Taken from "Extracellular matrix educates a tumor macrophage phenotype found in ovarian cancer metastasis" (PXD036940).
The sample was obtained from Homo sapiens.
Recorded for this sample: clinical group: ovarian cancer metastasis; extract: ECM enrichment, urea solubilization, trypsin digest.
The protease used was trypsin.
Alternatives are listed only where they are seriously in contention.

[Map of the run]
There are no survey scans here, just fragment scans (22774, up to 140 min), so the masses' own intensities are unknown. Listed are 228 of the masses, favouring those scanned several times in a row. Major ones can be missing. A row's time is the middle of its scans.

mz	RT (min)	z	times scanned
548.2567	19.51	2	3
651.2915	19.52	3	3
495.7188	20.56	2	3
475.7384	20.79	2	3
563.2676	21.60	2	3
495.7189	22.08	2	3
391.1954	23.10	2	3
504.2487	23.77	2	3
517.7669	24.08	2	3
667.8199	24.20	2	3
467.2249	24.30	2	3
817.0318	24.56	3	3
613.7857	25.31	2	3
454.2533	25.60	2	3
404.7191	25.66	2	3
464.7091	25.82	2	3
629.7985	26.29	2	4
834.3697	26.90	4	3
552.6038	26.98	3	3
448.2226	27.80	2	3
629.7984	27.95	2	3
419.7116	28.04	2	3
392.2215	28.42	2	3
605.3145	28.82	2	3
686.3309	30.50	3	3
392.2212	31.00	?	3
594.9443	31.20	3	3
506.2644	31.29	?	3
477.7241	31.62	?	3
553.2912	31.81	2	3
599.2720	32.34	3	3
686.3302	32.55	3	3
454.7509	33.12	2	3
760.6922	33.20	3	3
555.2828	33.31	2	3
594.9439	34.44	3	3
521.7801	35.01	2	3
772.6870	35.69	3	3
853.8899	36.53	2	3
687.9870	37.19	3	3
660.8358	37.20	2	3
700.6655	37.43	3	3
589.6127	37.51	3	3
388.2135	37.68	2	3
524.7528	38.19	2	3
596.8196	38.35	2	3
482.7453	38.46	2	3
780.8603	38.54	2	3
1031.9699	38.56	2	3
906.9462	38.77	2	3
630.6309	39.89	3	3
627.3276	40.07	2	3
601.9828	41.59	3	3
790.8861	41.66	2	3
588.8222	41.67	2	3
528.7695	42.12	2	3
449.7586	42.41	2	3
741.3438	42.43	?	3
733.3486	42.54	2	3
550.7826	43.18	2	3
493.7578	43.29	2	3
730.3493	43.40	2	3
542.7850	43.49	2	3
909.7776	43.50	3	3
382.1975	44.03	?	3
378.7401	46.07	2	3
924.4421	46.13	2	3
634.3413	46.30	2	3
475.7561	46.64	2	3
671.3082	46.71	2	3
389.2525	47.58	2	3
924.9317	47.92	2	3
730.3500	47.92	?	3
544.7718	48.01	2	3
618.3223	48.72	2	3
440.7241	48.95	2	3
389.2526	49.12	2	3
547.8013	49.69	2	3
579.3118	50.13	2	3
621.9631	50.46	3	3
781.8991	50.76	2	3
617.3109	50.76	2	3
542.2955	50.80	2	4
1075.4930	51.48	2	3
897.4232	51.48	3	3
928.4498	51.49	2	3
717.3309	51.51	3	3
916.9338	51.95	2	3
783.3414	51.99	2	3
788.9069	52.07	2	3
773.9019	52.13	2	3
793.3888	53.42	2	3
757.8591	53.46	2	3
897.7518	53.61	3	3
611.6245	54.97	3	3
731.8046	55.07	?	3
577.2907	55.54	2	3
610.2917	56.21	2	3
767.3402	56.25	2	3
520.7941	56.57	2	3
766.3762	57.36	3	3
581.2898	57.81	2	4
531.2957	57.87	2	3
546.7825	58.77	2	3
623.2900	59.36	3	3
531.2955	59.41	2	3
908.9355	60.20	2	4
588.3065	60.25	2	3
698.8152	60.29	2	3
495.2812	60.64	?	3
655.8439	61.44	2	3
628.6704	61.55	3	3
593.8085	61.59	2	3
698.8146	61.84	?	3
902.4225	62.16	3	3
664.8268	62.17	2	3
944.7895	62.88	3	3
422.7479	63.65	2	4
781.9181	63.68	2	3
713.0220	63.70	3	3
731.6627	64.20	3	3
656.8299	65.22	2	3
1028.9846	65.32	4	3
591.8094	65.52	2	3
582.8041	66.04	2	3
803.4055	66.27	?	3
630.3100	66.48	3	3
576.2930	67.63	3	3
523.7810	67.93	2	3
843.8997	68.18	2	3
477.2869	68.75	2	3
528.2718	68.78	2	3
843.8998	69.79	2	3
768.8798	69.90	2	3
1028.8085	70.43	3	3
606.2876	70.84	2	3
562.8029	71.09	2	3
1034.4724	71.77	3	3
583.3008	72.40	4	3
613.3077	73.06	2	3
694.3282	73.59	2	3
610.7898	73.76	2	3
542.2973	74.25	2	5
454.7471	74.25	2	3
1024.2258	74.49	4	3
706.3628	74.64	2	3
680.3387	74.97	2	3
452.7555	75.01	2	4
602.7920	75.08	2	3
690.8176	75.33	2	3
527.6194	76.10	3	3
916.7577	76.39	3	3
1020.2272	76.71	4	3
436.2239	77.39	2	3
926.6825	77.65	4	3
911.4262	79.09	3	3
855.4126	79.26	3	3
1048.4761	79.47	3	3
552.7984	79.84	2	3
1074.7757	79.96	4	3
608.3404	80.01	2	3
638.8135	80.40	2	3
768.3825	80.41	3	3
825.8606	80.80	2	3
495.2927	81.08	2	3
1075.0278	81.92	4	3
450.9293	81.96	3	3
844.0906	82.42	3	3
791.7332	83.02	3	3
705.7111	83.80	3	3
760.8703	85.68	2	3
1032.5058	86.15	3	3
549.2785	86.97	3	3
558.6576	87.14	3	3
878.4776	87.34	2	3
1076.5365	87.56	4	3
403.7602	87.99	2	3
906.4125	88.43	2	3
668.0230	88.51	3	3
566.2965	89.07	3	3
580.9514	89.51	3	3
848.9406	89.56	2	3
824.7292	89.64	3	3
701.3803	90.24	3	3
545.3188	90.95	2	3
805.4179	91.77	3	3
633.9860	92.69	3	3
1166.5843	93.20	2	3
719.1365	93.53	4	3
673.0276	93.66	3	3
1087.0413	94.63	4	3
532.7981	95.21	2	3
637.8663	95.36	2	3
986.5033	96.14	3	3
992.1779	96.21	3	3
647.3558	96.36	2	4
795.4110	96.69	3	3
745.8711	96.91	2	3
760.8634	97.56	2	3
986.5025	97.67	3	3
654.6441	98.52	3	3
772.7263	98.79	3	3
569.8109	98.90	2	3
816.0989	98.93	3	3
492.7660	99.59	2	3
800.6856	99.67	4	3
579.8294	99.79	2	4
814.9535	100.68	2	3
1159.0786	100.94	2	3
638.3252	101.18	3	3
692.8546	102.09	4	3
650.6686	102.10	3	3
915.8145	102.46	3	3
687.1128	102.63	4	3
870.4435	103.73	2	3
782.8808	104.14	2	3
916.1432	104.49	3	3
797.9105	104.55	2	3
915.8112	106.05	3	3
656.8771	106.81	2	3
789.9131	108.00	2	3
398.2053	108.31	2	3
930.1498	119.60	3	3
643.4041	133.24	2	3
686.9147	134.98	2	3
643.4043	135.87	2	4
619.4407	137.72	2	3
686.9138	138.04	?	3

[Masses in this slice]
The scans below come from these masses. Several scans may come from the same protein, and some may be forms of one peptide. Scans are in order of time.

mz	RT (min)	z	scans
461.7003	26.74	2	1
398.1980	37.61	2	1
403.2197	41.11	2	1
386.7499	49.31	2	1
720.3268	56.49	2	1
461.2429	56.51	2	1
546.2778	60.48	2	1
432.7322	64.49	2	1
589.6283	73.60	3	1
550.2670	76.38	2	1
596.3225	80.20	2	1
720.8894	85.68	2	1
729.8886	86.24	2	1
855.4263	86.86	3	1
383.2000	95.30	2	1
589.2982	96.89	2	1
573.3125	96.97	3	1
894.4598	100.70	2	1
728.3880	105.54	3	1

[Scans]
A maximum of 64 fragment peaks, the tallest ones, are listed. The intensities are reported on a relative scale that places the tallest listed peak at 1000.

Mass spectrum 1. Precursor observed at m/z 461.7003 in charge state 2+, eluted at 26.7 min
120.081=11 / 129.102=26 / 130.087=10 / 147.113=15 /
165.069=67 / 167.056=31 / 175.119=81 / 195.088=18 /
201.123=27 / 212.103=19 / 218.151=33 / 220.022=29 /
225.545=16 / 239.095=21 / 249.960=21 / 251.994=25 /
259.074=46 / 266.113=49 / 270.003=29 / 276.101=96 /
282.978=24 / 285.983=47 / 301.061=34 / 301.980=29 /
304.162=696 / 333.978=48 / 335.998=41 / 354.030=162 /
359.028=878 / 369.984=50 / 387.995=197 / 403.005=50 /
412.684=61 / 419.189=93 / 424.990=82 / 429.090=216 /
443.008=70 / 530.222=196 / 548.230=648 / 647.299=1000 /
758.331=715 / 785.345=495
Fragment matches: 175.119 [y1], 304.162 [y2], 419.189 [y3], 548.230 [y4], 647.299 [y5], 276.101 [b2], 530.222 [y4-H2O], 758.331 [y6-NH3], 212.103 [b2-CH4SO], 259.074 [b2-NH3]
Putative peptide: M(ox)QVEDER
Confidence: 99%
From: Myosin-10 (MYH10, P35580)

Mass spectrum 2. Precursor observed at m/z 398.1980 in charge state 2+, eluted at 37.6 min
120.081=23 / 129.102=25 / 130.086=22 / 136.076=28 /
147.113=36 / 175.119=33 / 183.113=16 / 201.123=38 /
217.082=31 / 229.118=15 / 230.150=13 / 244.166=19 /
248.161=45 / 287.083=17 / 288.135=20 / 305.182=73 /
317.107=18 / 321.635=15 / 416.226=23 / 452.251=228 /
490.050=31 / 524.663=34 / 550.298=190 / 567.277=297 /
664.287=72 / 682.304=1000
Fragment matches: 147.113 [y1], 248.161 [y2], 305.182 [y3], 452.251 [y4], 567.277 [y5], 682.304 [y6], 229.118 [b2], 129.102 [y1-H2O], 130.086 [y1-NH3], 230.150 [y2-H2O], 664.287 [y6-H2O], 201.123 [a2], 120.081 [Imm-F]
Putative peptide: LDDFGTK
Confidence: 99%
From: Collagen alpha-6(VI) chain (COL6A6, A6NMZ7)

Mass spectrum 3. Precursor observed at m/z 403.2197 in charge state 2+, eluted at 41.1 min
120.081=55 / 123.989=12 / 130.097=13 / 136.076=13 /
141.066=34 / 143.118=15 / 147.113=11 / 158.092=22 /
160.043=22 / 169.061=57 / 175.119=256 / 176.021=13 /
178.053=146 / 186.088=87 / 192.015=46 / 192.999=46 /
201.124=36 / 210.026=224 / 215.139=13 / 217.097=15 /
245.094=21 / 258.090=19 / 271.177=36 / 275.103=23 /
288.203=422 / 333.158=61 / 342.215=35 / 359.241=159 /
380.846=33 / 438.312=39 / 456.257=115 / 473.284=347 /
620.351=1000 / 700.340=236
Fragment matches: 175.119 [y1], 288.203 [y2], 359.241 [y3], 473.284 [y4], 620.351 [y5], 186.088 [b2], 333.158 [b3], 271.177 [y2-NH3], 342.215 [y3-NH3], 456.257 [y4-NH3], 169.061 [b2-NH3], 158.092 [a2], 120.081 [Imm-F]
Putative peptide: ANFNAIR
Confidence: 99%
From: Collagen alpha-3(VI) chain (COL6A3, P12111)

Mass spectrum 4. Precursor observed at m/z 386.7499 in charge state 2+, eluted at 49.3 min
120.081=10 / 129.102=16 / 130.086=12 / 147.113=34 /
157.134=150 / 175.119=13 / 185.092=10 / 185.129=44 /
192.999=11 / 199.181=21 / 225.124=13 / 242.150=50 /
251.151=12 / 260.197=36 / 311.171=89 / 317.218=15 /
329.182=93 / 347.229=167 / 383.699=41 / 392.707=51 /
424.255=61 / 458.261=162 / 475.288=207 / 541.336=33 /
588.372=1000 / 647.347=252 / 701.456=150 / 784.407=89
Fragment matches: 147.113 [y1], 260.197 [y2], 347.229 [y3], 475.288 [y4], 588.372 [y5], 701.456 [y6], 185.129 [b2], 129.102 [y1-H2O], 130.086 [y1-NH3], 458.261 [y4-NH3], 157.134 [a2], 242.150 [internal IQ], 311.171 [internal IQS-H2O], 329.182 [internal IQS]
Putative peptide: ALIQSIK
Confidence: 99%
From: Collagen alpha-3(VI) chain (COL6A3, P12111) (or a close relative)

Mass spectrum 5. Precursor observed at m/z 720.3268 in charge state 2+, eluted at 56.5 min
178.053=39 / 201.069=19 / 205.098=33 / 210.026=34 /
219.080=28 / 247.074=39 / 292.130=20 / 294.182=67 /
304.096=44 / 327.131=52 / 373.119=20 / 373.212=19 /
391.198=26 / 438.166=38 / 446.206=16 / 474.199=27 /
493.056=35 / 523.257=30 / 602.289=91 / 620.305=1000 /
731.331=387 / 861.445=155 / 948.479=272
Fragment matches: 294.182 [y2], 523.257 [y4], 620.305 [y5], 861.445 [y7], 948.479 [y8], 247.074 [b2], 304.096 [b3], 391.198 [y3-H2O], 602.289 [y5-H2O], 731.331 [y6-NH3], 373.119 [b4-H2O], 219.080 [a2], 327.131 [internal PND], 474.199 [internal PNDF]
Putative peptide: MDGSTSIQPNDFK
Confidence: 99%
From: Collagen alpha-6(VI) chain (COL6A6, A6NMZ7)

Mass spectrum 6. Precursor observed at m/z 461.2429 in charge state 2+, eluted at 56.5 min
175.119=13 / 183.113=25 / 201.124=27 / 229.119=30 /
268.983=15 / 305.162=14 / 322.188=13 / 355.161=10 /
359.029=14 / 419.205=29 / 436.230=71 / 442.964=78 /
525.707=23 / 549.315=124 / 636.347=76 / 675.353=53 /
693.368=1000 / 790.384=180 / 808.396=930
Fragment matches: 175.119 [y1], 322.188 [y2], 436.230 [y3], 549.315 [y4], 636.347 [y5], 693.368 [y6], 808.396 [y7], 229.119 [b2], 305.162 [y2-NH3], 419.205 [y3-NH3], 675.353 [y6-H2O], 790.384 [y7-H2O], 355.161 [b4-H2O], 201.124 [a2]
Putative peptide: LDGSINFR
Confidence: 99%
From: Collagen alpha-3(VI) chain (COL6A3, P12111)

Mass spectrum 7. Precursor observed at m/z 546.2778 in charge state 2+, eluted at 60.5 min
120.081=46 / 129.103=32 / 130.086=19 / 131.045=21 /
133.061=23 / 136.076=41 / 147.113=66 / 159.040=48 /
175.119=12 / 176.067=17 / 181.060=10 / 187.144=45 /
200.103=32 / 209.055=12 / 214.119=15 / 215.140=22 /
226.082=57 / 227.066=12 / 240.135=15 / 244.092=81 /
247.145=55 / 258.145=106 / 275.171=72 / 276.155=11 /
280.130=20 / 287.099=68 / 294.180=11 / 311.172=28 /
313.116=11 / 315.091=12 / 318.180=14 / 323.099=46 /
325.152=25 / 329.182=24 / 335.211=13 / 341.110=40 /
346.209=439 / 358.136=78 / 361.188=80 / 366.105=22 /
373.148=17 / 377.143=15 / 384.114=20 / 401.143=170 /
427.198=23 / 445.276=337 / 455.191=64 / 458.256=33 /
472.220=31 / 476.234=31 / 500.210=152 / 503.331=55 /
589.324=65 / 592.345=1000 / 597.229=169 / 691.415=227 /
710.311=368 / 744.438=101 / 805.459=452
Fragment matches: 147.113 [y1], 275.171 [y2], 346.209 [y3], 445.276 [y4], 592.345 [y5], 691.415 [y6], 805.459 [y7], 159.040 [b1], 287.099 [b2], 401.143 [b3], 500.210 [b4], 129.103 [y1-H2O], 130.086 [y1-NH3], 258.145 [y2-NH3], 329.182 [y3-NH3], 384.114 [b3-NH3], 131.045 [a1], 373.148 [a3], 200.103 [internal AQ], 214.119 [internal NV], 247.145 [internal VF], 318.180 [internal FVA], 361.188 [internal NVF], 120.081 [Imm-F]
Putative peptide: (carb)-DQNVFVAQK
Confidence: 90%
From: Collagen alpha-3(VI) chain (COL6A3, P12111)

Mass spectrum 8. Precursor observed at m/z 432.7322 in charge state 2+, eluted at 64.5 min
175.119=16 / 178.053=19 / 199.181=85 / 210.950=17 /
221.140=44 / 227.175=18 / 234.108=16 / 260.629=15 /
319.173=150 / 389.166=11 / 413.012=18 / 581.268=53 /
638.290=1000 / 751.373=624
Fragment matches: 175.119 [y1], 319.173 [y3], 581.268 [y5], 638.290 [y6], 751.373 [y7], 227.175 [b2], 199.181 [a2]
Putative peptide: ILGFDGSR
Confidence: 99%
From: Collagen alpha-3(VI) chain (COL6A3, P12111)

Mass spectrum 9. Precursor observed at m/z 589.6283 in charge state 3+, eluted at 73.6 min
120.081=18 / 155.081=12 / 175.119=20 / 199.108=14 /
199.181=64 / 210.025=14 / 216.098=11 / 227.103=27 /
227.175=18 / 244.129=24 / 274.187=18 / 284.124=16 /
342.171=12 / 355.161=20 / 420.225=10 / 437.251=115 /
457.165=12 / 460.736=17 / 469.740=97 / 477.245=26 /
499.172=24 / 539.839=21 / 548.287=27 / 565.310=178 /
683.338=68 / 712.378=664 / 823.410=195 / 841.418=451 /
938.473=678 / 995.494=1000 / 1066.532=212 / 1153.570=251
Fragment matches: 175.119 [y1], 274.187 [y2], 437.251 [y3], 565.310 [y4], 712.378 [y5], 841.418 [y6], 938.473 [y7], 469.740 [y7(2+)], 995.494 [y8], 1066.532 [y9], 1153.570 [y10], 227.175 [b2], 420.225 [y3-NH3], 548.287 [y4-NH3], 823.410 [y6-H2O], 460.736 [y7-H2O(2+)], 683.338 [b7-H2O], 199.181 [a2], 155.081 [internal GP], 199.108 [internal PE-CO], 216.098 [internal SQ], 227.103 [internal PE], 284.124 [internal GPE], 355.161 [internal AGPE], 120.081 [Imm-F]
Putative peptide: LIDGSQSAGPEFQYVR
Confidence: 99%
From: Collagen alpha-3(VI) chain (COL6A3, P12111)

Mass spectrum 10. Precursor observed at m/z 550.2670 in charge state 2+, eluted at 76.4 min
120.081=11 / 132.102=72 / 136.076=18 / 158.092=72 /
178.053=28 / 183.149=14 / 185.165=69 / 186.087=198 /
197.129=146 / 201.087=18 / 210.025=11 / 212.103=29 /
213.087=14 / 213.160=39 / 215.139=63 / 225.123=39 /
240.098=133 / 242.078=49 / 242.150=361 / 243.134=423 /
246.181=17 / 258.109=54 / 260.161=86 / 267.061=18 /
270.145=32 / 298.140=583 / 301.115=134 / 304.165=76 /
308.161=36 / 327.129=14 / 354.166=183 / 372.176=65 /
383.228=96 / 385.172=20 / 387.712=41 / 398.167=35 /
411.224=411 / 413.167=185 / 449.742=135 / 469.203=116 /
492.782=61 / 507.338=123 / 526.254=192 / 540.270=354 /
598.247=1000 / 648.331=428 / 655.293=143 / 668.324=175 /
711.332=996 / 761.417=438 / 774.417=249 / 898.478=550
Fragment matches: 132.102 [y1], 260.161 [y2], 186.087 [b2], 301.115 [b3], 398.167 [b4], 469.203 [b5], 598.247 [b6], 711.332 [b7], 242.150 [y2-H2O], 243.134 [y2-NH3], 372.176 [y3-NH3], 158.092 [a2], 298.140 [internal PAE], 411.224 [internal PAEL], 413.167 [internal DPAE], 540.270 [internal PAELE], 668.324 [internal PAELEQ]
Putative peptide: NADPAELEQI
Confidence: 99%
From: Collagen alpha-3(VI) chain (COL6A3, P12111)

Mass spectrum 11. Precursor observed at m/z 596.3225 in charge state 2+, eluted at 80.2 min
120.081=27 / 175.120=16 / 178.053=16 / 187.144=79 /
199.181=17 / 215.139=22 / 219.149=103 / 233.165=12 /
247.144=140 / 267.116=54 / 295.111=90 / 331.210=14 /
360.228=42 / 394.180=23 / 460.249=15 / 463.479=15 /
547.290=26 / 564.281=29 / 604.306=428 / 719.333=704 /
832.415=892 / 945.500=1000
Fragment matches: 175.120 [y1], 331.210 [y3], 460.249 [y4], 547.290 [y5], 604.306 [y6], 719.333 [y7], 832.415 [y8], 945.500 [y9], 247.144 [b2], 360.228 [b3], 219.149 [a2], 120.081 [Imm-F]
Putative peptide: VFLLDGSEGVR
Confidence: 99%
From: Collagen alpha-3(VI) chain (COL6A3, P12111)

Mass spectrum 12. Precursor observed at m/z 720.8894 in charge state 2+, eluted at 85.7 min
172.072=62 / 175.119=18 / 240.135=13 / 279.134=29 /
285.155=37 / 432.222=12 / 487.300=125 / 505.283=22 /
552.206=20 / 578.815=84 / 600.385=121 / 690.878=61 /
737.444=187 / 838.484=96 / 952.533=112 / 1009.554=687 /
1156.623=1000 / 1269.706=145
Fragment matches: 175.119 [y1], 487.300 [y5], 600.385 [y6], 737.444 [y7], 838.484 [y8], 952.533 [y9], 1009.554 [y10], 505.283 [y10(2+)], 1156.623 [y11], 578.815 [y11(2+)], 1269.706 [y12], 172.072 [b1], 285.155 [b2], 432.222 [b3]
Putative peptide: (carb)-QIFGNTHIGAALR
Confidence: 85%
Could also be: none of these [15%]
From: Collagen alpha-6(VI) chain (COL6A6, A6NMZ7)

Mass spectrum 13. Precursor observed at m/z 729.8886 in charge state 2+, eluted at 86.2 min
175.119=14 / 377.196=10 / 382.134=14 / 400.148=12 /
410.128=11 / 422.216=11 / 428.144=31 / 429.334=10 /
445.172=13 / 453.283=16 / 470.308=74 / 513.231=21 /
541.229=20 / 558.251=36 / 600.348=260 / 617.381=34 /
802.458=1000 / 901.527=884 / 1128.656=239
Fragment matches: 175.119 [y1], 470.308 [y4], 617.381 [y5], 802.458 [y7], 901.527 [y8], 1128.656 [y10], 600.348 [y11(2+)], 445.172 [b5], 558.251 [b6], 453.283 [y4-NH3], 428.144 [b5-NH3], 541.229 [b6-NH3]
Putative peptide: DGSANLVGQFPVVR
Confidence: 99%
From: Collagen alpha-3(VI) chain (COL6A3, P12111)

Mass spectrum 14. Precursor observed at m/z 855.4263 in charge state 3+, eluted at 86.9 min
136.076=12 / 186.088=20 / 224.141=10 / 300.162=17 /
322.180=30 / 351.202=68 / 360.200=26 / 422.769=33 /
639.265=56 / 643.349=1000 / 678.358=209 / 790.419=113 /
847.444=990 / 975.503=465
Fragment matches: 360.200 [y3], 643.349 [y6], 322.180 [y6(2+)], 790.419 [y7], 847.444 [y8], 975.503 [y9], 678.358 [y13(2+)], 186.088 [b2], 351.202 [internal PGPV], 136.076 [Imm-Y]
Putative peptide: GQPGPVGPQGYNGPP(ox)GLQGFP(ox)GLQGR
Confidence: 35%
Could also be: none of these [65%]
From: Collagen alpha-2(IV) chain (COL4A2, P08572), if the peptide is right

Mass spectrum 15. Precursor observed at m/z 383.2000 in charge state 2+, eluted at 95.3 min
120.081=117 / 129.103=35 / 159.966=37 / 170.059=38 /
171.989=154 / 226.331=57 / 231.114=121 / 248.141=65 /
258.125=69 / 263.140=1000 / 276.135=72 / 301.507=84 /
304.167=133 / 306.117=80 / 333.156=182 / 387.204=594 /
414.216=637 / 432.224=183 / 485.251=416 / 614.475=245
Fragment matches: 263.140 [y2], 276.135 [b2], 333.156 [b3], 432.224 [b4], 258.125 [b2-H2O], 414.216 [b4-H2O], 485.251 [b5-H2O], 248.141 [a2], 304.167 [internal FGV], 120.081 [Imm-F]
Putative peptide: QFGVAPF
Confidence: 95%
From: Collagen alpha-3(VI) chain (COL6A3, P12111)

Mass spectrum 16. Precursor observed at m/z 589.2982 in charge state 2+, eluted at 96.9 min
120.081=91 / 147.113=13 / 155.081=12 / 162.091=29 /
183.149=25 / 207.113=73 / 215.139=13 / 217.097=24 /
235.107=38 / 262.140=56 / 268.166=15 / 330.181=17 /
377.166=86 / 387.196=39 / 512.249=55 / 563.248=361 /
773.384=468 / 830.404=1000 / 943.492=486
Fragment matches: 147.113 [y1], 262.140 [y2], 377.166 [y3], 563.248 [y4], 773.384 [y6], 387.196 [y6(2+)], 830.404 [y7], 943.492 [y8], 235.107 [b2], 217.097 [b2-H2O], 330.181 [b3-H2O], 207.113 [a2], 155.081 [internal GP], 268.166 [internal LGP], 512.249 [internal PIWD], 120.081 [Imm-F]
Putative peptide: FSLGPIWDDK
Confidence: 99%
From: Collagen alpha-6(VI) chain (COL6A6, A6NMZ7)

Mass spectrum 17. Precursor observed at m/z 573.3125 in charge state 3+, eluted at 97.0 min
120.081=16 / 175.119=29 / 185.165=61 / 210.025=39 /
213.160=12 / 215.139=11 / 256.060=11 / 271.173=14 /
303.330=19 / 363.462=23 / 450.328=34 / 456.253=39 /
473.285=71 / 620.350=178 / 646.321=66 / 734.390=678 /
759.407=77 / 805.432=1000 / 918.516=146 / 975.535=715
Against scan 3, this peptide measures about 912.49 Da heavier. The peaks in common include scan 3's y1, y4 and y5.
Fragment matches: 175.119 [y1], 473.285 [y4], 620.350 [y5], 734.390 [y6], 805.432 [y7], 918.516 [y8], 975.535 [y9], 213.160 [b2], 271.173 [y2-NH3], 456.253 [y4-NH3], 185.165 [a2], 120.081 [Imm-F]
Putative peptide: LVDGSSALGLANFNAIR
Confidence: 99%
From: Collagen alpha-3(VI) chain (COL6A3, P12111)

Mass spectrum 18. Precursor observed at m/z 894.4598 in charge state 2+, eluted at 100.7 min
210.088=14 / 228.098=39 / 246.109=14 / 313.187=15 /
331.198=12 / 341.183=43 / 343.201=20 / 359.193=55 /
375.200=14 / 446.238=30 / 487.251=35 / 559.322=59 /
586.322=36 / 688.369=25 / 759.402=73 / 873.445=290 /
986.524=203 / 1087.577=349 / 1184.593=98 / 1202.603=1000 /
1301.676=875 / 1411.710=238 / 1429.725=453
Fragment matches: 375.200 [y3], 446.238 [y4], 559.322 [y5], 688.369 [y6], 759.402 [y7], 873.445 [y8], 986.524 [y9], 1087.577 [y10], 1202.603 [y11], 1301.676 [y12], 1429.725 [y13], 246.109 [b2], 359.193 [b3], 487.251 [b4], 586.322 [b5], 1184.593 [y11-H2O], 1411.710 [y13-H2O], 228.098 [b2-H2O], 341.183 [b3-H2O], 331.198 [a3], 343.201 [internal TLQ]
Putative peptide: (carb)-TTLQVDTLNAELAAER
Confidence: 85%
Could also be: none of these [15%]
From: Myosin-10 (MYH10, P35580)

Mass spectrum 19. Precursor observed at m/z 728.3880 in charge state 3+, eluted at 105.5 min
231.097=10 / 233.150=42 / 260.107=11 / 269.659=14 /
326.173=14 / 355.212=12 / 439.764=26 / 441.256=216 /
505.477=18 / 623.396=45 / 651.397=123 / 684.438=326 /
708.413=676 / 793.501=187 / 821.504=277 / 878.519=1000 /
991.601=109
Fragment matches: 233.150 [y2], 441.256 [b5], 269.659 [b6(2+)], 651.397 [b7], 708.413 [b8], 821.504 [b9], 878.519 [b10], 439.764 [b10(2+)], 991.601 [b11], 623.396 [a7], 793.501 [a9], 231.097 [internal TE], 260.107 [internal MQ]
Putative peptide: RGGAVPIGIGIGNADITEMQTI
Confidence: 90%
From: Collagen alpha-3(VI) chain (COL6A3, P12111)

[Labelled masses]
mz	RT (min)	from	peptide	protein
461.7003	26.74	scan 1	M(ox)QVEDER	MYH10
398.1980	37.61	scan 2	LDDFGTK	COL6A6
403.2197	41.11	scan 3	ANFNAIR	COL6A3
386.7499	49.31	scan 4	ALIQSIK	COL6A3 (or a close relative)
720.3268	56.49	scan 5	MDGSTSIQPNDFK	COL6A6
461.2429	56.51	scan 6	LDGSINFR	COL6A3
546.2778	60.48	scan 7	(carb)-DQNVFVAQK	COL6A3
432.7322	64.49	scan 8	ILGFDGSR	COL6A3
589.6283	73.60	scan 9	LIDGSQSAGPEFQYVR	COL6A3
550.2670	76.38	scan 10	NADPAELEQI	COL6A3
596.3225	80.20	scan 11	VFLLDGSEGVR	COL6A3
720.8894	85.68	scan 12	(carb)-QIFGNTHIGAALR	COL6A6
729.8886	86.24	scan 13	DGSANLVGQFPVVR	COL6A3
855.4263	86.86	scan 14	GQPGPVGPQGYNGPP(ox)GLQGFP(ox)GLQGR (only a guess)	COL4A2, if the peptide is right
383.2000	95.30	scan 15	QFGVAPF	COL6A3
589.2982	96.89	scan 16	FSLGPIWDDK	COL6A6
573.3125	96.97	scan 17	LVDGSSALGLANFNAIR	COL6A3
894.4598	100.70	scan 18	(carb)-TTLQVDTLNAELAAER	MYH10
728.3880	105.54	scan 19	RGGAVPIGIGIGNADITEMQTI	COL6A3

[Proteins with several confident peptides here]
- Scans 1 and 18: 2 peptides of Myosin-10 (MYH10, P35580). These scans cover residues 1762-1777 and 1856-1862 of its 1976 residues.
- Scans 2, 5, 12 and 16: 4 peptides of Collagen alpha-6(VI) chain (COL6A6, A6NMZ7). These scans cover residues 863-869, 1005-1017, 1072-1084 and 2118-2127 of its 2263 residues.
- Scans 3, 4, 6, 7, 8, 9, 10, 11, 13, 15, 17 and 19: 12 peptides of Collagen alpha-3(VI) chain (COL6A3, P12111). These scans cover residues 449-465, 843-856, 977-986, 1031-1041, 1157-1178, 1237-1252, 1361-1367, 1644-1651, 1840-1856 and 2378-2384 of its 3177 residues. 1 of the peptides could also come from a close relative.